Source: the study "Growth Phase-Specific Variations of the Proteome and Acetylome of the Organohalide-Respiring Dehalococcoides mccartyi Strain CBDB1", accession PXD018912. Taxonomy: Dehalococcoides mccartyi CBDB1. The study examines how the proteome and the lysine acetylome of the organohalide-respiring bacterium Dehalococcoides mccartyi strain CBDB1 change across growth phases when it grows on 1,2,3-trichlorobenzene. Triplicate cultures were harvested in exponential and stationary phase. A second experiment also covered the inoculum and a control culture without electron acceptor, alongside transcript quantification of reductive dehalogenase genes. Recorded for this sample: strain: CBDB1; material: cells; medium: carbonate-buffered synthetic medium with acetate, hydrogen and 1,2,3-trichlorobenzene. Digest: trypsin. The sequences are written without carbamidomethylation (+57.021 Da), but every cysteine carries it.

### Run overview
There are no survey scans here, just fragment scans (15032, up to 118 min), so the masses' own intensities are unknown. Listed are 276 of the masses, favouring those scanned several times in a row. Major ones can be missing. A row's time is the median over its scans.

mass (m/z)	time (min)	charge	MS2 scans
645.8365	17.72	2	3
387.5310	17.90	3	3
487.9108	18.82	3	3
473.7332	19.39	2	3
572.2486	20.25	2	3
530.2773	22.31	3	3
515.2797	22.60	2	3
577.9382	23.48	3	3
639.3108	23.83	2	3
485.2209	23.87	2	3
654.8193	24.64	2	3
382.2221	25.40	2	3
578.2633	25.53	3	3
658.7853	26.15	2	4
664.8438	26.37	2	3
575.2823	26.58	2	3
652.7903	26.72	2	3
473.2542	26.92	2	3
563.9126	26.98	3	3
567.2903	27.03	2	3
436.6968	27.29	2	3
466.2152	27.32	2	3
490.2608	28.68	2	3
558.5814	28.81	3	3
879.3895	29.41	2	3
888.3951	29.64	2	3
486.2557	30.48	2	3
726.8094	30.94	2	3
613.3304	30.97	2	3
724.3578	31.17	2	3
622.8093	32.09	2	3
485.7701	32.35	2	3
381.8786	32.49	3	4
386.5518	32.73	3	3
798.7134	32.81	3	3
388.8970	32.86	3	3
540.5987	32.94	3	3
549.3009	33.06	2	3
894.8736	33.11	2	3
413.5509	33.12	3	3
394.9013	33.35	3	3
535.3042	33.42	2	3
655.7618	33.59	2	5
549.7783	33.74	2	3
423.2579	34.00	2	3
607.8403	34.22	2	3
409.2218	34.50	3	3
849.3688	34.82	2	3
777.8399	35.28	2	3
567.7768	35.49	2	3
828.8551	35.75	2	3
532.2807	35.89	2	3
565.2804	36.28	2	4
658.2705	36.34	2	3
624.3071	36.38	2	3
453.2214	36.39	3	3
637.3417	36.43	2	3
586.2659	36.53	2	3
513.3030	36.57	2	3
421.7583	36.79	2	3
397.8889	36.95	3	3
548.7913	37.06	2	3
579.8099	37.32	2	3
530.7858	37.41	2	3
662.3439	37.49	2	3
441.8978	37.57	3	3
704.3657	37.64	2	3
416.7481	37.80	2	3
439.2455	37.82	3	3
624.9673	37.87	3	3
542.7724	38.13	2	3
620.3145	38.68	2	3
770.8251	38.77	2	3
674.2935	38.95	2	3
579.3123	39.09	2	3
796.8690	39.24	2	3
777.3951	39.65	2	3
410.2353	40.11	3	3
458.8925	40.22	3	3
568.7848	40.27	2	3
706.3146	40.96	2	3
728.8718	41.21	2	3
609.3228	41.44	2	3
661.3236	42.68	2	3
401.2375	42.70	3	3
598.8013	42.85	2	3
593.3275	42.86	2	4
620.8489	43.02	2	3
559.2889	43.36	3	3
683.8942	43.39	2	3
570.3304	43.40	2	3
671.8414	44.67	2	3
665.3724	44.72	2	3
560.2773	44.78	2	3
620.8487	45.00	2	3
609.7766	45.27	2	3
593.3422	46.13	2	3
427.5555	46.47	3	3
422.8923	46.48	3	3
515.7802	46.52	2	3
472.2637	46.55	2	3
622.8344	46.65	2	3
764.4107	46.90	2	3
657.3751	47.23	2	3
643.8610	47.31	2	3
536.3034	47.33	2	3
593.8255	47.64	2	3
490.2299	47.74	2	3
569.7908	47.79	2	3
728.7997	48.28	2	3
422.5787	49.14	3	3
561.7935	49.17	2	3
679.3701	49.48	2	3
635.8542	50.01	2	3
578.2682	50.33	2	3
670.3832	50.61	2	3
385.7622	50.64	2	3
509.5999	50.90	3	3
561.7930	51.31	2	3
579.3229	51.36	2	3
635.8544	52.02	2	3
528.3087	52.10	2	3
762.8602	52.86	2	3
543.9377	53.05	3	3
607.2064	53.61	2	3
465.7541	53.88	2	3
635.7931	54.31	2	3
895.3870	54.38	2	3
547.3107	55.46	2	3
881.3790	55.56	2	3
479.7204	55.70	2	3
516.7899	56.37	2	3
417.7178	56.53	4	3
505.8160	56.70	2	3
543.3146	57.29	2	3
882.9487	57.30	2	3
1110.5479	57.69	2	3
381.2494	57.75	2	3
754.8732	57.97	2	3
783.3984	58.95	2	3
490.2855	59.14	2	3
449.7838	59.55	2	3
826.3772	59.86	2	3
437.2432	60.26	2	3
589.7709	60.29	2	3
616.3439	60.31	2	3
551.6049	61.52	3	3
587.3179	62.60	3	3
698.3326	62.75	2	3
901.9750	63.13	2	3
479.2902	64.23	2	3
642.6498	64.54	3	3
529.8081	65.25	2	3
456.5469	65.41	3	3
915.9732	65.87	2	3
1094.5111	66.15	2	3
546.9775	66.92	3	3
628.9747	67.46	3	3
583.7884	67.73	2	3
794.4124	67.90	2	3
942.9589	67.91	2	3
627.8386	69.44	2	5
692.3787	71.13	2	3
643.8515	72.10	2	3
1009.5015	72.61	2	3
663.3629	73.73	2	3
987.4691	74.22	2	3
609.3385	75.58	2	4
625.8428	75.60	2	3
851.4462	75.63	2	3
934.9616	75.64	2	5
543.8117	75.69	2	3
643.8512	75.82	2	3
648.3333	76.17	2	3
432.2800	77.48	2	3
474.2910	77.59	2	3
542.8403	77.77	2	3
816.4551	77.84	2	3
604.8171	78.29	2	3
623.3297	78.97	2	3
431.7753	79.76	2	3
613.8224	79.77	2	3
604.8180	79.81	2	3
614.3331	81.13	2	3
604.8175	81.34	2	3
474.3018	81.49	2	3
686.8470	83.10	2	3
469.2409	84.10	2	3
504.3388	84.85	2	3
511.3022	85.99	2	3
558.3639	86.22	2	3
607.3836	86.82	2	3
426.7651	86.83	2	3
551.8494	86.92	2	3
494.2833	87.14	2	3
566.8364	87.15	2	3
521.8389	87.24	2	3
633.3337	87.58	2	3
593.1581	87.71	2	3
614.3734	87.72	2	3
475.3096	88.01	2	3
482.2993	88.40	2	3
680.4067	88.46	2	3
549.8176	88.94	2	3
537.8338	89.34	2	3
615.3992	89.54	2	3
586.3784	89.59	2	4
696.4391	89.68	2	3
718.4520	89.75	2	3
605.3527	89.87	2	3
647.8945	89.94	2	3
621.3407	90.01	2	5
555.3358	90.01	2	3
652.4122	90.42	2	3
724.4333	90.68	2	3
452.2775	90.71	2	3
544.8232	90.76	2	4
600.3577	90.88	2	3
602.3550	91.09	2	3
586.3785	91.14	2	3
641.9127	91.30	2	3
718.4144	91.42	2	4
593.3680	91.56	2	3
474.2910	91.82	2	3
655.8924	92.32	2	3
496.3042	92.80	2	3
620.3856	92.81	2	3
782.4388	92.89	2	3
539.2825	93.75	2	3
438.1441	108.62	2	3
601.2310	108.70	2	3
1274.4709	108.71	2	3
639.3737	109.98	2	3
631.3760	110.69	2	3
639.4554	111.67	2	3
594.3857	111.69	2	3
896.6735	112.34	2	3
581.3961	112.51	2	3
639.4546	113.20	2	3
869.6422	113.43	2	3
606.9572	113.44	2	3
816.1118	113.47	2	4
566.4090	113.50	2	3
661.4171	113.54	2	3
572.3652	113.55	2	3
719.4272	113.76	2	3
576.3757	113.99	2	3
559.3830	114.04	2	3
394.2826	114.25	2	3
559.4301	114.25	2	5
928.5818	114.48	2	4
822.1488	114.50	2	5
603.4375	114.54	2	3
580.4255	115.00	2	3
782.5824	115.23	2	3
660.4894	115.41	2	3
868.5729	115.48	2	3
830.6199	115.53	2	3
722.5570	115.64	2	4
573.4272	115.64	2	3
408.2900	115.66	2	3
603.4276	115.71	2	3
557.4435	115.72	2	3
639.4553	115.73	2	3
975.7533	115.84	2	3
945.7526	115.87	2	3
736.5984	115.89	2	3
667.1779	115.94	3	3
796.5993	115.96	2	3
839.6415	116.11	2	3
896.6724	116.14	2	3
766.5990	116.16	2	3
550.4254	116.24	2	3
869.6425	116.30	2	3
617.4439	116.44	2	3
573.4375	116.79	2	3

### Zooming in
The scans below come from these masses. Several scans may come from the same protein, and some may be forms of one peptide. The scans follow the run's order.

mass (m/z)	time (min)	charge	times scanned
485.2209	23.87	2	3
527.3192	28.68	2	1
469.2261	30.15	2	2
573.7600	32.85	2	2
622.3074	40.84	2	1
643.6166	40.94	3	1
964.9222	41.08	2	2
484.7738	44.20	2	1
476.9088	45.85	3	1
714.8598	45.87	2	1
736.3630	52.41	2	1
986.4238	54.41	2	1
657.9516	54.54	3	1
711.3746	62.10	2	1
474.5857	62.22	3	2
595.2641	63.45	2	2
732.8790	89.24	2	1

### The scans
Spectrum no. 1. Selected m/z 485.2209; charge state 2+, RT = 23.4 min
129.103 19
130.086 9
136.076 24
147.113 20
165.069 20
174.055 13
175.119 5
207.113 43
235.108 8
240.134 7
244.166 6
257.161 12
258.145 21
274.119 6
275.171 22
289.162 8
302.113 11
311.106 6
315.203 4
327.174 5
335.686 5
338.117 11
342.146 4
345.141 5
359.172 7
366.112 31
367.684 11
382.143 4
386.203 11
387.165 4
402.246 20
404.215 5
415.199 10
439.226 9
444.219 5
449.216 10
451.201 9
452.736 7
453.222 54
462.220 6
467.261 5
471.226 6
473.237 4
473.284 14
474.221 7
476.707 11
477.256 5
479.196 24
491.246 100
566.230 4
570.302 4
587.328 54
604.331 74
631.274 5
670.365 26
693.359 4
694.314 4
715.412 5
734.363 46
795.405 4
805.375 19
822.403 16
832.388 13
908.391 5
Leading candidate: M[+15.9949]W[+31.9898]ISEQK
Confidence: strong, 90%
Source protein: Conserved domain protein (cbdbA688, A0A916KM89)
Explained peaks: 491.246 y4, 604.331 y5, 453.222 parent-CH4SO++, 366.112 b2, 479.196 b3, 275.171 y2, 258.145 y2-NH3, 147.113 y1, 129.103 y1-H2O, 805.375 y6-NH3, 822.403 y6, 257.161 y2-H2O, 302.113 b2-CH4SO, 338.117 a2, 476.707 parent-NH3++, 386.203 y3-H2O, 415.199 b3-CH4SO, 451.201 a3, 130.086 y1-NH3, 474.221 y4-NH3, 404.215 y3, 631.274 b5-CH4SO, 345.141 int. SEQ, 566.230 b4, 473.237 y4-H2O

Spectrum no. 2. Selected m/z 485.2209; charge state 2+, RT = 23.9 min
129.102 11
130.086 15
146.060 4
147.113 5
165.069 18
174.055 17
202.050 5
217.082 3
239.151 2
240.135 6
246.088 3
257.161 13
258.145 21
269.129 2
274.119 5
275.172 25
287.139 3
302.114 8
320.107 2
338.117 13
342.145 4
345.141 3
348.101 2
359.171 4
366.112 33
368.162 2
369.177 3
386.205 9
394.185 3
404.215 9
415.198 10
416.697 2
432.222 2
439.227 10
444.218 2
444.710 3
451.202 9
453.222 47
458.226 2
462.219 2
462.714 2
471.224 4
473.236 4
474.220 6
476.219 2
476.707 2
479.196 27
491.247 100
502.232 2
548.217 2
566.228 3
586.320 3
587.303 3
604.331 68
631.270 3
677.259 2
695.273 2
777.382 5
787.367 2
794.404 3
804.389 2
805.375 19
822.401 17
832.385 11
Same precursor as scan 1. Shared peaks include scan 1's b3, b4, y1, y2, y3, y4, y5 and y6.
Leading candidate: M[+15.9949]W[+31.9898]ISEQK
Confidence: strong, 90%
Source protein: Conserved domain protein (cbdbA688, A0A916KM89)
Explained peaks: 491.247 y4, 604.331 y5, 453.222 parent-CH4SO++, 366.112 b2, 479.196 b3, 275.172 y2, 258.145 y2-NH3, 805.375 y6-NH3, 822.401 y6, 130.086 y1-NH3, 338.117 a2, 257.161 y2-H2O, 129.102 y1-H2O, 415.198 b3-CH4SO, 386.205 y3-H2O, 451.202 a3, 404.215 y3, 302.114 b2-CH4SO, 474.220 y4-NH3, 147.113 y1, 473.236 y4-H2O, 345.141 int. SEQ, 566.228 b4, 587.303 y5-NH3, 586.320 y5-H2O, 217.082 int. SE, 631.270 b5-CH4SO, 548.217 b4-H2O, 476.707 parent-NH3++, 695.273 b5, 677.259 b5-H2O, 458.226 int. ISEQ, 804.389 y6-H2O, 502.232 b4-CH4SO, 476.219 parent-H2O++, 348.101 b2-H2O

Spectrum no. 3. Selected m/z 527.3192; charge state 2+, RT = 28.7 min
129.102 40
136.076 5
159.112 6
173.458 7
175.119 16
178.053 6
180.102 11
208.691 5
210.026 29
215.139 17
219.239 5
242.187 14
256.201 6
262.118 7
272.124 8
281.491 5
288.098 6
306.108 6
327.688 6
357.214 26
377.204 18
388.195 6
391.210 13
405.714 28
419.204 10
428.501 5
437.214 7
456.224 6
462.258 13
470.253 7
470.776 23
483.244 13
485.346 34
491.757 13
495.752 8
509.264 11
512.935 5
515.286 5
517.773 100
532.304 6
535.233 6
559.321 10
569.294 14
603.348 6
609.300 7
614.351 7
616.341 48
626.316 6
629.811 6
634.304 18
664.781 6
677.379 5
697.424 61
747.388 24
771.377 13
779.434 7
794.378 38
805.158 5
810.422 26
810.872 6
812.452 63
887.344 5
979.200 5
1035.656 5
Leading candidate: IKDPDPLKK
Confidence: strong, 85%
Other candidates: something unlisted (very weak, 15%)
Source protein: Conserved domain protein (cbdbA688, A0A916KM89)
Explained peaks: 812.452 y7, 697.424 y6, 129.102 y1-H2O, 485.346 y4, 357.214 b3, 470.776 y8++, 242.187 b2, 569.294 b5, 779.434 b7
Another precursor seems to contribute: EIGHGALAER/2 at m/z 526.78, with 175.119 y1, 437.214 b4, 559.321 y5, 616.341 y6, 810.422 y8

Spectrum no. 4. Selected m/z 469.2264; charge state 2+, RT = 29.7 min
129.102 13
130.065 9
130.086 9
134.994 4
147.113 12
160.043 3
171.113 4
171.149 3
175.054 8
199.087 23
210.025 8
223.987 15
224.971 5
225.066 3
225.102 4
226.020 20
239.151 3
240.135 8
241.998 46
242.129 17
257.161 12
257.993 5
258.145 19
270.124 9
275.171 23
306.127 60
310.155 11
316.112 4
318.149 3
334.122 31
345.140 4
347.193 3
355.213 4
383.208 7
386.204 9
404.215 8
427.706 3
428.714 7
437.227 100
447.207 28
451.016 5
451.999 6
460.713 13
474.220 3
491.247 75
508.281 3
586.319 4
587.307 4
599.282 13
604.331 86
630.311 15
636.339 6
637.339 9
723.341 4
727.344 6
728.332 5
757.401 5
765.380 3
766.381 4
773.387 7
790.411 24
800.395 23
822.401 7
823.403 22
Compared with scan 1, the neutral mass is about 31.99 Da lighter. Shared peaks include that scan's y1, y2, y3, y4 and y5. Shifted by that mass: scan 1's b2 to 334.122, b3 to 447.207, y6 to 790.411.
Leading candidate: M[+15.9949]WISEQK
Confidence: very strong, 99%
Source protein: Conserved domain protein (cbdbA688, A0A916KM89)
Explained peaks: 437.227 parent-CH4SO++, 604.331 y5, 491.247 y4, 306.127 a2, 334.122 b2, 447.207 b3, 790.411 y6, 275.171 y2, 258.145 y2-NH3, 129.102 y1-H2O, 599.282 b5-CH4SO, 460.713 parent-NH3++, 147.113 y1, 257.161 y2-H2O, 386.204 y3-H2O, 130.086 y1-NH3, 270.124 b2-CH4SO, 404.215 y3, 383.208 b3-CH4SO, 773.387 y6-NH3, 727.344 b6-CH4SO, 316.112 b2-H2O, 586.319 y5-H2O, 587.307 y5-NH3, 345.140 int. SEQ, 474.220 y4-NH3

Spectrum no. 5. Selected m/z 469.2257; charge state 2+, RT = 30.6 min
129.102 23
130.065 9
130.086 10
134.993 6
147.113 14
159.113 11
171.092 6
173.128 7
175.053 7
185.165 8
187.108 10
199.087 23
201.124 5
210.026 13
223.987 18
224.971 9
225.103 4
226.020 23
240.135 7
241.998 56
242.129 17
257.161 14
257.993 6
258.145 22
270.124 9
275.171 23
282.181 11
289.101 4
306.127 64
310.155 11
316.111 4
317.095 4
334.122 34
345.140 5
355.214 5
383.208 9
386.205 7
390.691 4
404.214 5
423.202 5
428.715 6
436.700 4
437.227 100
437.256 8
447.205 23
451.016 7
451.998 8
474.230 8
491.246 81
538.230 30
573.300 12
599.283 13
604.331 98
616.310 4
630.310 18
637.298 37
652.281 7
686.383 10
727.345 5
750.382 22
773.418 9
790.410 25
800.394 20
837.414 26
The same precursor as scan 4. The peaks in common include that scan's b2, b3, y1, y2, y3, y4, y5 and y6.
Leading candidate: M[+15.9949]WISEQK
Confidence: very strong, 99%
Source protein: Conserved domain protein (cbdbA688, A0A916KM89)
Explained peaks: 437.227 parent-CH4SO++, 604.331 y5, 491.246 y4, 306.127 a2, 334.122 b2, 790.410 y6, 447.205 b3, 129.102 y1-H2O, 275.171 y2, 258.145 y2-NH3, 147.113 y1, 257.161 y2-H2O, 599.283 b5-CH4SO, 130.086 y1-NH3, 383.208 b3-CH4SO, 270.124 b2-CH4SO, 386.205 y3-H2O, 404.214 y3, 345.140 int. SEQ, 727.345 b6-CH4SO, 316.111 b2-H2O

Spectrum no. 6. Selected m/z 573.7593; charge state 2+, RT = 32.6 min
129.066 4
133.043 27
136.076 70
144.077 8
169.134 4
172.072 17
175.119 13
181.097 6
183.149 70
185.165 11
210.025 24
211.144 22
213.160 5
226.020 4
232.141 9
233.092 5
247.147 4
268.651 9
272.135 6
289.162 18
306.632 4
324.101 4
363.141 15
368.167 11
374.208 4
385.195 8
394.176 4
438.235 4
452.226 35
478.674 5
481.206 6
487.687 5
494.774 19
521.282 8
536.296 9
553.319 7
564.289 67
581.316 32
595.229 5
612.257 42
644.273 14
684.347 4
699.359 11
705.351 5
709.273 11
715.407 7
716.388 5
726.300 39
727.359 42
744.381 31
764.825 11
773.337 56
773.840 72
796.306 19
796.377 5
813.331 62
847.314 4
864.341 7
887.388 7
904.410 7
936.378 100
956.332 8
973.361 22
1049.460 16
Leading candidate: PIYEYSCSK
Confidence: very strong, 99%
Source protein: Conserved domain protein (cbdbA688, A0A916KM89)
Explained peaks: 936.378 y7, 183.149 a2, 136.076 imm(Y), 133.043 imm(C(cam)), 211.144 b2, 1049.460 y8, 644.273 y5, 481.206 y4, 394.176 y3, 374.208 b3

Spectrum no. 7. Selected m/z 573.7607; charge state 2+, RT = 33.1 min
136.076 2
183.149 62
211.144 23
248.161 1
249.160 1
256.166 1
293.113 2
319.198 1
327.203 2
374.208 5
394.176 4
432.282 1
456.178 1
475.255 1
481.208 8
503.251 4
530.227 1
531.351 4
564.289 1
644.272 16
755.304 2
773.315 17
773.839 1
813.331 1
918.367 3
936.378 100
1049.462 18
Same precursor as scan 6. The peaks in common include scan 6's b2, b3, y3, y4, y5, y7 and y8.
Leading candidate: PIYEYSCSK
Confidence: very strong, 99%
Source protein: Conserved domain protein (cbdbA688, A0A916KM89)
Explained peaks: 936.378 y7, 183.149 a2, 211.144 b2, 1049.462 y8, 773.315 y6, 644.272 y5, 481.208 y4, 374.208 b3, 394.176 y3, 503.251 b4, 918.367 y7-H2O, 755.304 y6-H2O, 293.113 int. YE, 136.076 imm(Y), 475.255 a4, 456.178 int. YEY

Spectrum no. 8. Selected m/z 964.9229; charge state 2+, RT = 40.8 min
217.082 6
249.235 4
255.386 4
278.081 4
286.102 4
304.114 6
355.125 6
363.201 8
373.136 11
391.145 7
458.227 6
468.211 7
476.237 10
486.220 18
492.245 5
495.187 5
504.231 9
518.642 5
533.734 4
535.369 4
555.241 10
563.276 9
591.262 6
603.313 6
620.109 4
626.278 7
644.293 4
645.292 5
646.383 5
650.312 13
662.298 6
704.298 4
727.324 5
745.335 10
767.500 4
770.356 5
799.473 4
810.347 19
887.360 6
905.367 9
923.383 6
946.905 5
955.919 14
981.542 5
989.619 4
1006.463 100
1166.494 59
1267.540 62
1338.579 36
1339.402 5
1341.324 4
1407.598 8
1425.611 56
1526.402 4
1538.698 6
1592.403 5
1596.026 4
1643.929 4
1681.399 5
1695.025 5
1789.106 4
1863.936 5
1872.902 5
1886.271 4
Leading candidate: SESSLSATCPVCSAESTR
Confidence: very strong, 99%
Source protein: Conserved domain protein (cbdbA688, A0A916KM89)
Explained peaks: 1006.463 y9, 1267.540 y11, 1166.494 y10, 1425.611 y13, 1338.579 y12, 810.347 y7, 486.220 b5-H2O, 955.919 parent-H2O++, 650.312 y6, 373.136 b4-H2O, 745.335 b8-H2O, 476.237 a5, 905.367 b9-H2O, 563.276 y5, 504.231 b5, 1407.598 y13-H2O, 363.201 y3, 391.145 b4, 923.383 b9, 591.262 b6, 1538.698 y14, 217.082 b2, 304.114 b3, 662.298 b7, 492.245 y4, 286.102 b3-H2O, 644.293 b7-H2O, 704.298 y13-H2O++

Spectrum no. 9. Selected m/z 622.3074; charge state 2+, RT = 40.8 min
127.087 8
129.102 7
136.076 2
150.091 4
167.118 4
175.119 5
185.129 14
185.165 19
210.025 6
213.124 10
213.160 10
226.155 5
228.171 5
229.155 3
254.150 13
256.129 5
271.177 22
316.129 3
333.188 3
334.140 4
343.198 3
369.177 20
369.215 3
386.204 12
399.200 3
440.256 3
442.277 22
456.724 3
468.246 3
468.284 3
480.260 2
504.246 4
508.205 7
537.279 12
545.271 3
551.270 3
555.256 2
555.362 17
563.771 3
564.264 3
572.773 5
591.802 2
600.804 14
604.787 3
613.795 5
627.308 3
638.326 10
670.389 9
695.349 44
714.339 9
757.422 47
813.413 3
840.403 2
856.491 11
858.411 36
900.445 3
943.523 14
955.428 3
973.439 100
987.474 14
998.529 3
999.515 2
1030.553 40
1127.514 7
Leading candidate: VK[+43.0058]DYGTGFTGR
Confidence: weak, 60%
Other candidates: [+43.0058]-VKDYGTGFTGR (very weak, 30%)
These differ only in where the modification sits.
Source protein: Conserved domain protein (cbdbA688, A0A916KM89)
Explained peaks under the best match: 973.439 y9, 695.349 y7, 858.411 y8, 271.177 b2, 369.177 b3-NH3, 254.150 b2-NH3, 386.204 b3, 537.279 y5, 638.326 y6, 1127.514 y10-NH3, 572.773 y10++, 613.795 parent-NH3++, 175.119 y1, 955.428 y9-H2O, 333.188 y3, 564.264 y10-NH3++, 563.771 y10-H2O++, 136.076 imm(Y), 840.403 y8-H2O, 480.260 y4

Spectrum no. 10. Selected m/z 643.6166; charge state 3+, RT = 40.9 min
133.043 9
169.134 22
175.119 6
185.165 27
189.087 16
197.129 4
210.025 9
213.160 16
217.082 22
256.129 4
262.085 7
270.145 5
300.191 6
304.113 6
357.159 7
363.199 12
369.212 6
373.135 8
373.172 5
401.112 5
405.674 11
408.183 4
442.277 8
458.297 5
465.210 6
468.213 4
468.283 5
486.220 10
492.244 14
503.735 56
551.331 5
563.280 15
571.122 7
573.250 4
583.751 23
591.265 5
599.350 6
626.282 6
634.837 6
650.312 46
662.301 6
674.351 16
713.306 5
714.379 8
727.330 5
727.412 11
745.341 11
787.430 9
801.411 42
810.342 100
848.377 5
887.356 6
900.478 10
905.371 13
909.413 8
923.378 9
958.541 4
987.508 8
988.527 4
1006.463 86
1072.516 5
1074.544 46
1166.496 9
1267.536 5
Same neutral mass as scan 8, at another charge and at about the same time. The peaks in common include that scan's y3, y4, y5, y6, y7, y9, y10 and y11.
Leading candidate: SESSLSATCPVCSAESTR
Confidence: very strong, 99%
Source protein: Conserved domain protein (cbdbA688, A0A916KM89)
Explained peaks: 810.342 y7, 1006.463 y9, 503.735 y9++, 650.312 y6, 583.751 y10++, 169.134 int. PV-CO, 217.082 b2, 189.087 a2, 563.280 y5, 492.244 y4, 905.371 b9-H2O, 363.199 y3, 745.341 b8-H2O, 405.674 y7++, 486.220 b5-H2O, 1166.496 y10, 923.378 b9, 133.043 imm(C(cam)), 909.413 y8, 373.135 b4-H2O, 262.085 int. TC, 357.159 int. CPV, 304.113 b3, 175.119 y1, 662.301 b7, 591.265 b6, 713.306 y13++, 1267.536 y11, 848.377 y16-NH3++, 197.129 int. PV, 573.250 b6-H2O

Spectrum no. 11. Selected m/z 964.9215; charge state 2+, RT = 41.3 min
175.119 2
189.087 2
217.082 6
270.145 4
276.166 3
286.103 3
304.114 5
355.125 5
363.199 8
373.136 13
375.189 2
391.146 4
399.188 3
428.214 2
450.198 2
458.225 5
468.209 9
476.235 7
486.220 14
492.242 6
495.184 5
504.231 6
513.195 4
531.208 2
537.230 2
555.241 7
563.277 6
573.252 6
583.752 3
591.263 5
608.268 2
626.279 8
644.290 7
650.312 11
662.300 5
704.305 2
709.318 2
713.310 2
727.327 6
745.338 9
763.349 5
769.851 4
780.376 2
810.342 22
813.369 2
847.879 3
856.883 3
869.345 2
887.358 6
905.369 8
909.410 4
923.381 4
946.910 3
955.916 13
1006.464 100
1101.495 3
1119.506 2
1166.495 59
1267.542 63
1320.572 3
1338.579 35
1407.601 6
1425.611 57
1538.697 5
The same neutral mass as scan 10, at another charge and at about the same time. Recurring here: that scan's y6, y7, y8, y9, y10, y10++, y11 and y13++.
Leading candidate: SESSLSATCPVCSAESTR
Confidence: very strong, 99%
Source protein: Conserved domain protein (cbdbA688, A0A916KM89)
Explained peaks: 1006.464 y9, 1267.542 y11, 1166.495 y10, 1425.611 y13, 1338.579 y12, 810.342 y7, 486.220 b5-H2O, 373.136 b4-H2O, 955.916 parent-H2O++, 650.312 y6, 745.338 b8-H2O, 363.199 y3, 905.369 b9-H2O, 476.235 a5, 644.290 b7-H2O, 217.082 b2, 504.231 b5, 563.277 y5, 573.252 b6-H2O, 1407.601 y13-H2O, 492.242 y4, 591.263 b6, 304.114 b3, 662.300 b7, 763.349 b8, 1538.697 y14, 391.146 b4, 769.851 y14++, 923.381 b9, 909.410 y8, 286.103 b3-H2O, 1320.572 y12-H2O, 847.879 y16-H2O++, 1101.495 b11-H2O, 276.166 y2, 583.752 y10++, 856.883 y16++, 175.119 y1, 713.310 y13++, 189.087 a2, 813.369 y15++, 1119.506 b11, 704.305 y13-H2O++, 375.189 int. SSLS

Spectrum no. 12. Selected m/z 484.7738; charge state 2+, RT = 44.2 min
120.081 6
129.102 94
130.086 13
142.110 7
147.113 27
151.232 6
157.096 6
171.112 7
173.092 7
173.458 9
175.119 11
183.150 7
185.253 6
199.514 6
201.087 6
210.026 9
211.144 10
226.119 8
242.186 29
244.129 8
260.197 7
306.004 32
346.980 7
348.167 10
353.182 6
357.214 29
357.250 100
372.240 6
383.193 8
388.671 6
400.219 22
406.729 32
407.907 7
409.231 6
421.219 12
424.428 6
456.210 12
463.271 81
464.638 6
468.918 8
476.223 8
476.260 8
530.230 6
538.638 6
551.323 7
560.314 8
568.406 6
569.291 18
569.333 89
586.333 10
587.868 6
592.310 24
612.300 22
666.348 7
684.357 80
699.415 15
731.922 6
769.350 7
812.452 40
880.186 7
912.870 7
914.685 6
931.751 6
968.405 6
Leading candidate: [+43.0058]-IKDPDPLK
Confidence: strong, 90%
Source protein: Conserved domain protein (cbdbA688, A0A916KM89)
Explained peaks: 357.250 y3, 129.102 a1, 569.333 y5, 684.357 y6, 812.452 y7, 406.729 y7++, 242.186 y2-H2O, 147.113 y1, 612.300 b5, 400.219 b3, 130.086 y1-NH3, 456.210 int. KDPD, 211.144 int. PL, 244.129 int. KD, 383.193 b3-NH3, 476.260 parent-NH3++, 260.197 y2, 551.323 y5-H2O, 183.150 int. PL-CO, 666.348 y6-H2O, 157.096 b1

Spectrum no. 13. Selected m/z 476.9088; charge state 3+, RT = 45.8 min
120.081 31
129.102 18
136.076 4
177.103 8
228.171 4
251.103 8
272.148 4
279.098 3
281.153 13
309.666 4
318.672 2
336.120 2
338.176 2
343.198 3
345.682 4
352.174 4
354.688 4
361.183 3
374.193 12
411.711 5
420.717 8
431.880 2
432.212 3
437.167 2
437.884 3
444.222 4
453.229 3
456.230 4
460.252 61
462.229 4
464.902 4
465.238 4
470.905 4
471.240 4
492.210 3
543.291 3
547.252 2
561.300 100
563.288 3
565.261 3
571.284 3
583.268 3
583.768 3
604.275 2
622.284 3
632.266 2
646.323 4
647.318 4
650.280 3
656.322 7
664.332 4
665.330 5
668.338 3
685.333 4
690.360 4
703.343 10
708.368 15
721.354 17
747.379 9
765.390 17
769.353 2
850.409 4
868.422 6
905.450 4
Leading candidate: VKDYGTGFTGREV
Confidence: very strong, 99%
Source protein: Conserved domain protein (cbdbA688, A0A916KM89)
Explained peaks: 561.300 y5, 460.252 y4, 120.081 imm(F), 765.390 y7, 721.354 b7, 708.368 y6, 281.153 y5++, 374.193 y7-H2O++, 703.343 b7-H2O, 747.379 y7-H2O, 251.103 int. DY-CO, 656.322 b12++, 868.422 b8, 665.330 y12++, 664.332 b6, 850.409 b8-H2O, 690.360 y6-H2O, 136.076 imm(Y), 471.240 parent-H2O+++ isotope, 470.905 parent-H2O+++, 905.450 y9-H2O, 354.688 y6++, 444.222 int. TGRE, 228.171 b2, 352.174 b7-H2O++, 647.318 b12-H2O++, 646.323 b6-H2O, 462.229 y9++, 272.148 y5-H2O++, 345.682 y6-H2O++, 279.098 int. DY, 543.291 y5-H2O, 361.183 b7++, 343.198 b3, 563.288 b5, 453.229 y9-H2O++, 437.167 int. DYGT, 336.120 int. DYG

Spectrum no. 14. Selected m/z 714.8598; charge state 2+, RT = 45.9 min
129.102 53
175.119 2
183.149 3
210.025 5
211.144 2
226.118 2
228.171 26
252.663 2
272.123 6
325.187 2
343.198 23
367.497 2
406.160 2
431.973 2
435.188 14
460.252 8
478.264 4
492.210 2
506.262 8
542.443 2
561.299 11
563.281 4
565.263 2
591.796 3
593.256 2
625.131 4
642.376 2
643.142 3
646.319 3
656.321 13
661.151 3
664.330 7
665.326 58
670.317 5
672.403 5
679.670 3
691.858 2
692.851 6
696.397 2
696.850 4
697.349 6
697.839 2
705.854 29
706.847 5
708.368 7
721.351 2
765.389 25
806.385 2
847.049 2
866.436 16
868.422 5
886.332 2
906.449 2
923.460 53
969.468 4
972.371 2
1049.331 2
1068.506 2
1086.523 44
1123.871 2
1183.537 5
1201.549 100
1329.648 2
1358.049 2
Same neutral mass as scan 13, in a different charge state and at about the same time. Recurring here: that scan's b7, b8, b12++, y4, y5, y6, y7 and y12++.
Leading candidate: VKDYGTGFTGREV
Confidence: very strong, 99%
Source protein: Conserved domain protein (cbdbA688, A0A916KM89)
Explained peaks: 1201.549 y11, 665.326 y12++, 923.460 y9, 1086.523 y10, 705.854 parent-H2O++, 228.171 b2, 765.389 y7, 343.198 b3, 866.436 y8, 656.321 b12++, 561.299 y5, 506.262 b4, 460.252 y4, 664.330 b6, 708.368 y6, 868.422 b8, 1183.537 y11-H2O, 478.264 a4, 563.281 b5, 969.468 b9, 646.319 b6-H2O, 591.796 b11++, 1329.648 y12, 721.351 b7, 211.144 b2-NH3, 1068.506 y10-H2O, 325.187 b3-H2O

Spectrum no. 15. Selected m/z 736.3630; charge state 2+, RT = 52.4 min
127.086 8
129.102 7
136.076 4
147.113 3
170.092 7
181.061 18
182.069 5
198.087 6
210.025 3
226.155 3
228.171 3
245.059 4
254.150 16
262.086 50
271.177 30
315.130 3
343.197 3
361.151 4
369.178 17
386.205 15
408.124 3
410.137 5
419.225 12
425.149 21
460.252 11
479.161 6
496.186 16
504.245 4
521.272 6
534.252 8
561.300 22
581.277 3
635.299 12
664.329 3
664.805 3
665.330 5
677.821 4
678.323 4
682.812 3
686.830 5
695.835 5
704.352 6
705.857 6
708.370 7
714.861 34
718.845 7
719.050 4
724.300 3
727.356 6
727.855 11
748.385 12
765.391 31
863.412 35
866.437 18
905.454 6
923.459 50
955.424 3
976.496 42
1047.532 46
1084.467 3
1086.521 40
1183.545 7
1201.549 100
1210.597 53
Leading candidate: VK[+43.0058]DYGTGFTGREV
Confidence: weak, 50%
Other candidates: [+43.0058]-VKDYGTGFTGREV (weak, 40%); something unlisted (very weak, 10%)
These differ only in where the modification sits.
Source protein: Conserved domain protein (cbdbA688, A0A916KM89)
Explained peaks under the best match: 1201.549 y11, 923.459 y9, 1086.521 y10, 765.391 y7, 271.177 b2, 561.300 y5, 866.437 y8, 369.178 b3-NH3, 254.150 b2-NH3, 386.205 b3, 727.855 parent-NH3++, 460.252 y4, 708.370 y6, 1183.545 y11-H2O, 905.454 y9-H2O, 727.356 parent-H2O++, 686.830 y12++, 136.076 imm(Y), 678.323 b12++ isotope, 677.821 b12++

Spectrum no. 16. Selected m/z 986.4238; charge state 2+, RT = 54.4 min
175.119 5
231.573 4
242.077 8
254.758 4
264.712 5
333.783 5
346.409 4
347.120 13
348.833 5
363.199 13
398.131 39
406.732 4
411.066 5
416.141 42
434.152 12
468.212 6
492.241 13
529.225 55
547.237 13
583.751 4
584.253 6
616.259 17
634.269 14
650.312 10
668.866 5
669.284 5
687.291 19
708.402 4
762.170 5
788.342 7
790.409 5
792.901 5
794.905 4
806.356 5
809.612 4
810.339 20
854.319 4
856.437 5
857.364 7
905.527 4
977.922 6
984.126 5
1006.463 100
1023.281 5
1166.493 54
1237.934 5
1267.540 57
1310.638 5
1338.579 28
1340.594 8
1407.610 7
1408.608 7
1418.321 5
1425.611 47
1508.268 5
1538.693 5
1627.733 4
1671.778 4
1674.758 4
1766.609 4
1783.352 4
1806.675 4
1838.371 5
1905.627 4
Compared with scan 8, the neutral mass is about 43.00 Da heavier. Recurring here: that scan's y6, y7, y9, y10, y11, y12, y13 and y14. Shifted by that mass: scan 8's b3 to 347.120, b4 to 434.152, b5 to 547.237, b6 to 634.269.
Leading candidate: [+43.0058]-SESSLSATCPVCSAESTR
Confidence: strong, 90%
Source protein: Conserved domain protein (cbdbA688, A0A916KM89)
Explained peaks: 1006.463 y9, 1267.540 y11, 529.225 b5-H2O, 1166.493 y10, 1425.611 y13, 416.141 b4-H2O, 1338.579 y12, 810.339 y7, 687.291 b7-H2O, 616.259 b6-H2O, 634.269 b6, 547.237 b5, 347.120 b3, 363.199 y3, 492.241 y4, 434.152 b4, 650.312 y6, 242.077 b2-H2O, 1408.608 y13-H2O isotope, 1407.610 y13-H2O, 788.342 b8-H2O, 584.253 y10++ isotope, 806.356 b8, 175.119 y1, 1538.693 y14, 583.751 y10++

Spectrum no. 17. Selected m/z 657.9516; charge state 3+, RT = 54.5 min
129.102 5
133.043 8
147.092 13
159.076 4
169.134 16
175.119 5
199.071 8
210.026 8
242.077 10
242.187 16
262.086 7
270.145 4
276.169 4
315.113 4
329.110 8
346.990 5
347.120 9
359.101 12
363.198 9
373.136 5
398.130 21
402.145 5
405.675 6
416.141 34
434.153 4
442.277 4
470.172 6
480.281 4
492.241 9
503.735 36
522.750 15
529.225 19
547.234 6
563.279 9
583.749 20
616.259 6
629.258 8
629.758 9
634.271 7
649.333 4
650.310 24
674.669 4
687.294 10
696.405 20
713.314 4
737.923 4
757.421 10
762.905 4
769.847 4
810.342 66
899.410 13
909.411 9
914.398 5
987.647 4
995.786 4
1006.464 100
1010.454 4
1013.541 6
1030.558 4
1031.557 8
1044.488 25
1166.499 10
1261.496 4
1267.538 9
Same neutral mass as scan 16, in a different charge state and at about the same time. Recurring here: scan 16's y3, y4, y6, y7, y9, y10, y10++ and y11.
Leading candidate: [+43.0058]-SESSLSATCPVCSAESTR
Confidence: strong, 85%
Other candidates: something unlisted (very weak, 15%)
Source protein: Conserved domain protein (cbdbA688, A0A916KM89)
Explained peaks: 1006.464 y9, 810.342 y7, 503.735 y9++, 416.141 b4-H2O, 650.310 y6, 583.749 y10++, 529.225 b5-H2O, 1166.499 y10, 242.077 b2-H2O, 687.294 b7-H2O, 909.411 y8, 363.198 y3, 1267.538 y11, 347.120 b3, 563.279 y5, 492.241 y4, 329.110 b3-H2O, 133.043 imm(C(cam)), 634.271 b6, 262.086 int. TC, 616.259 b6-H2O, 547.234 b5, 405.675 y7++, 175.119 y1, 713.314 y13++, 434.153 b4, 159.076 int. SA, 276.169 y2, 769.847 y14++

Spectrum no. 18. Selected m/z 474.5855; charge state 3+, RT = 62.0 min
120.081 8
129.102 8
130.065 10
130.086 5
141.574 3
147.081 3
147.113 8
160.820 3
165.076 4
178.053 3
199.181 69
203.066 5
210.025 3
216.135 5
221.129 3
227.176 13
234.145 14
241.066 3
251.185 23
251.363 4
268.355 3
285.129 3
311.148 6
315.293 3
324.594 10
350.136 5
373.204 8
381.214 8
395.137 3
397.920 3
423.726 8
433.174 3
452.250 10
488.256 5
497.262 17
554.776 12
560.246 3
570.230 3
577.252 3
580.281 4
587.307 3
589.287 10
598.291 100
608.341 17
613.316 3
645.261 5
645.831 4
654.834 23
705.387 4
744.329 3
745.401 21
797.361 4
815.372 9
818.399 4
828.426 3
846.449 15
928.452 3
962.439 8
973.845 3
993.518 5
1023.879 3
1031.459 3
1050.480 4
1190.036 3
Leading candidate: IISDFTHGVAFSK
Confidence: very strong, 99%
Source protein: Conserved domain protein (cbdbA688, A0A916KM89)
Explained peaks: 598.291 y11++, 199.181 a2, 654.834 y12++, 745.401 y7, 608.341 y6, 497.262 y9++, 846.449 y8, 234.145 y2, 227.176 b2, 554.776 y10++, 589.287 y11-H2O++, 452.250 y4, 373.204 y7++, 147.113 y1, 423.726 y8++, 120.081 imm(F), 381.214 y3, 129.102 y1-H2O, 130.086 y1-NH3, 488.256 y9-H2O++, 993.518 y9, 203.066 int. SD, 216.135 y2-H2O, 350.136 int. SDF, 645.831 y12-H2O++

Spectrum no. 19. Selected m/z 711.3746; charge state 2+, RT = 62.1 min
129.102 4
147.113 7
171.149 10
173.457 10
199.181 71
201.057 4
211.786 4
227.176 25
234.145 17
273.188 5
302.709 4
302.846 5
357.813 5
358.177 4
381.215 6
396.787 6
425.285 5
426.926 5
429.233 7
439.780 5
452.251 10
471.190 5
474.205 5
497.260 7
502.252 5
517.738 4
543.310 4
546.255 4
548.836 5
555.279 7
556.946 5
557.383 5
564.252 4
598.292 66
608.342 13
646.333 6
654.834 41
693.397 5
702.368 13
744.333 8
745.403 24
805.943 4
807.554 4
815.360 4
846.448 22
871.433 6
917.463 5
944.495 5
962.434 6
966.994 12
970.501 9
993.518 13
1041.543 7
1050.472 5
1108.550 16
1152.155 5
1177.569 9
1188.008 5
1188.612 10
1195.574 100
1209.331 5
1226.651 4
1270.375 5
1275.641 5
The same neutral mass as scan 18, at another charge and at about the same time. Shared peaks include scan 18's y4, y6, y7, y8, y9, y9++, y11++ and y12++.
Leading candidate: IISDFTHGVAFSK
Confidence: very strong, 99%
Source protein: Conserved domain protein (cbdbA688, A0A916KM89)
Explained peaks: 1195.574 y11, 199.181 a2, 598.292 y11++, 654.834 y12++, 227.176 b2, 745.403 y7, 846.448 y8, 234.145 y2, 1108.550 y10, 608.342 y6, 702.368 parent-H2O++, 993.518 y9, 1188.612 b11, 452.251 y4, 970.501 b9, 1177.569 y11-H2O, 1041.543 b10, 147.113 y1, 429.233 b4, 497.260 y9++, 871.433 b8, 381.215 y3, 1275.641 b12, 129.102 y1-H2O

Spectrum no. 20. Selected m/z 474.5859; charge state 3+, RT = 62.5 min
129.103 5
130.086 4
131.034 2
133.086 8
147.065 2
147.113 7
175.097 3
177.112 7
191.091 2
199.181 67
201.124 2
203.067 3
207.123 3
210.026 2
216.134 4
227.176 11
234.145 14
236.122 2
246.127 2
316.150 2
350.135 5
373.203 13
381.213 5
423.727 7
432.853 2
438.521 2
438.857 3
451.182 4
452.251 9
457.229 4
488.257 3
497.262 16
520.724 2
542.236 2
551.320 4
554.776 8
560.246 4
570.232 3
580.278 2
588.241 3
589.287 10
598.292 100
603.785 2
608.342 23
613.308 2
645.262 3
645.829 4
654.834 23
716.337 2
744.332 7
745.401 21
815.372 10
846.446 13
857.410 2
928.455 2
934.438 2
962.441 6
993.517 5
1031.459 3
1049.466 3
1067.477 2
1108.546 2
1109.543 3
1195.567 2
The same precursor as scan 18. Recurring here: that scan's y7++, y8, y8++, y9, y9++, y10++, y11++ and y12++.
Leading candidate: IISDFTHGVAFSK
Confidence: very strong, 99%
Source protein: Conserved domain protein (cbdbA688, A0A916KM89)
Explained peaks: 598.292 y11++, 199.181 a2, 608.342 y6, 654.834 y12++, 745.401 y7, 497.262 y9++, 234.145 y2, 373.203 y7++, 846.446 y8, 227.176 b2, 589.287 y11-H2O++, 452.251 y4, 554.776 y10++, 423.727 y8++, 147.113 y1, 129.103 y1-H2O, 350.135 int. SDF, 381.213 y3, 993.517 y9, 216.134 y2-H2O, 130.086 y1-NH3, 451.182 int. SDFT, 551.320 y5, 645.829 y12-H2O++, 488.257 y9-H2O++, 203.067 int. SD, 1195.567 y11, 201.124 int. IS, 1108.546 y10, 316.150 int. ISD

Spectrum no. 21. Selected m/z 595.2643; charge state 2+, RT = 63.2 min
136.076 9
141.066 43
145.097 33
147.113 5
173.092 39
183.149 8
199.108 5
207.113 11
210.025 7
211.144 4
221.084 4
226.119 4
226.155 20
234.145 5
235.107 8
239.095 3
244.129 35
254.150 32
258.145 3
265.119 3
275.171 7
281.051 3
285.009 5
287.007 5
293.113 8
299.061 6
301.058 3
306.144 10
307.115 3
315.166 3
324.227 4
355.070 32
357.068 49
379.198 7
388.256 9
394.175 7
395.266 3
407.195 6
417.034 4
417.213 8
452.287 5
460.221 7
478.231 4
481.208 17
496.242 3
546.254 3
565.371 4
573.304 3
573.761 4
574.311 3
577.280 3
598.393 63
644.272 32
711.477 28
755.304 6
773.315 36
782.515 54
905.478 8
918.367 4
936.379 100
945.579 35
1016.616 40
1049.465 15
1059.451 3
Relative to scan 7, this peptide measures about 43.01 Da heavier. The peaks in common include scan 7's y3, y4, y5, y6, y7 and y8. Shifted by that mass: that scan's b2 to 254.150, b3 to 417.213, b4 to 546.254.
Leading candidate: [+43.0058]-PIYEYSCSK
Confidence: moderate, 80%
Other candidates: something unlisted (very weak, 20%)
Source protein: Conserved domain protein (cbdbA688, A0A916KM89), if the peptide is right
Explained peaks: 936.379 y7, 141.066 b1, 773.315 y6, 254.150 b2, 644.272 y5, 226.155 a2, 481.208 y4, 1049.465 y8, 136.076 imm(Y), 417.213 b3, 394.175 y3, 755.304 y6-H2O, 147.113 y1, 234.145 y2, 918.367 y7-H2O, 546.254 b4

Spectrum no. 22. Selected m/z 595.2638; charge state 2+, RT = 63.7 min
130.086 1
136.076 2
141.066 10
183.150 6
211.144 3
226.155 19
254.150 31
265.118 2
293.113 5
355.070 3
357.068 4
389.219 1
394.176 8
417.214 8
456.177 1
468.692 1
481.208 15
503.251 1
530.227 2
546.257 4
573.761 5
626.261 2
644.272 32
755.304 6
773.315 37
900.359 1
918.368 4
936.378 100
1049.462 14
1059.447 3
Relative to scan 7, the neutral mass is about 43.01 Da heavier. Recurring here: scan 7's y3, y4, y5, y6, y7 and y8. Shifted by that mass: scan 7's b2 to 254.150, b3 to 417.214, b4 to 546.257.
Leading candidate: [+43.0058]-PIYEYSCSK
Confidence: weak, 60%
Other candidates: something unlisted (weak, 40%)
Source protein: Conserved domain protein (cbdbA688, A0A916KM89), if the peptide is right
Explained peaks: 936.378 y7, 773.315 y6, 644.272 y5, 254.150 b2, 226.155 a2, 481.208 y4, 1049.462 y8, 141.066 b1, 394.176 y3, 417.214 b3, 755.304 y6-H2O, 293.113 int. YE, 546.257 b4, 918.368 y7-H2O, 136.076 imm(Y), 626.261 y5-H2O, 265.118 int. YE-CO, 456.177 int. YEY, 389.219 a3, 468.692 y7++, 130.086 y1-NH3

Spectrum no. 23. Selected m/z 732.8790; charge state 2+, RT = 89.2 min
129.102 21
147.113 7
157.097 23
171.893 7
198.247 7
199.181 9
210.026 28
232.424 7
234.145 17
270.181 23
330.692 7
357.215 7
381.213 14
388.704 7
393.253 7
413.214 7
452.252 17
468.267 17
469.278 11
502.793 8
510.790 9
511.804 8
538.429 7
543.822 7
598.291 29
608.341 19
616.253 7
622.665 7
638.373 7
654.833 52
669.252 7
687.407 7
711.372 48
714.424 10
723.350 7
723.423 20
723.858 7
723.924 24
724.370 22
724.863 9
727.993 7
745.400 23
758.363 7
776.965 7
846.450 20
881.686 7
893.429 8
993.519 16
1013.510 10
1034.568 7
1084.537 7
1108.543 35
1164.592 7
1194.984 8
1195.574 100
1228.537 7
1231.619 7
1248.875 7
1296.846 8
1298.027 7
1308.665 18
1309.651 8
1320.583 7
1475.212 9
Compared with scan 20, the neutral mass is about 43.01 Da heavier. Recurring here: scan 20's y6, y7, y8, y9, y10, y11, y11++ and y12++. Moved by the same mass: that scan's b2 to 270.181.
Leading candidate: [+43.0058]-IISDFTHGVAFSK
Confidence: moderate, 75%
Other candidates: something unlisted (very weak, 25%)
Source protein: Conserved domain protein (cbdbA688, A0A916KM89), if the peptide is right
Explained peaks: 1195.574 y11, 654.833 y12++, 1108.543 y10, 598.291 y11++, 745.400 y7, 157.097 b1, 270.181 b2, 724.370 parent-NH3++, 129.102 a1, 846.450 y8, 608.341 y6, 1308.665 y12, 452.252 y4, 234.145 y2, 993.519 y9, 381.213 y3, 1013.510 b9, 147.113 y1, 1231.619 b11, 1084.537 b10, 357.215 b3

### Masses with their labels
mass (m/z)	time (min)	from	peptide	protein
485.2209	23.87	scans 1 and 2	M[+15.9949]W[+31.9898]ISEQK	cbdbA688
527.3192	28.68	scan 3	IKDPDPLKK	cbdbA688
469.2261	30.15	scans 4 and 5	M[+15.9949]WISEQK	cbdbA688
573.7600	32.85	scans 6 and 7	PIYEYSCSK	cbdbA688
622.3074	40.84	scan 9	VK[+43.0058]DYGTGFTGR (site uncertain)	cbdbA688
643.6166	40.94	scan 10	SESSLSATCPVCSAESTR	cbdbA688
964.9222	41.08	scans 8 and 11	SESSLSATCPVCSAESTR	cbdbA688
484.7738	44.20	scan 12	[+43.0058]-IKDPDPLK	cbdbA688
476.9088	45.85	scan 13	VKDYGTGFTGREV	cbdbA688
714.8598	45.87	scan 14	VKDYGTGFTGREV	cbdbA688
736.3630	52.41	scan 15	VK[+43.0058]DYGTGFTGREV (site uncertain)	cbdbA688
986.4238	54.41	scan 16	[+43.0058]-SESSLSATCPVCSAESTR	cbdbA688
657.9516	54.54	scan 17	[+43.0058]-SESSLSATCPVCSAESTR	cbdbA688
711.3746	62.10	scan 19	IISDFTHGVAFSK	cbdbA688
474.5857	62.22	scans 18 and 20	IISDFTHGVAFSK	cbdbA688
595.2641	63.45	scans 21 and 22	[+43.0058]-PIYEYSCSK (uncertain)	cbdbA688, if the peptide is right
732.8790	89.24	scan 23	[+43.0058]-IISDFTHGVAFSK (uncertain)	cbdbA688, if the peptide is right

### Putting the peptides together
- Scans 1, 2, 3, 4, 5, 6, 7, 8, 9, 10, 11, 12, 13, 14, 15, 16, 17, 18, 19 and 20: 8 peptides of Conserved domain protein (cbdbA688, A0A916KM89). These scans cover residues 2-10, 22-52, 66-72, 78-86 and 116-128 of its 128 residues. Scans 21, 22 and 23 may belong here too.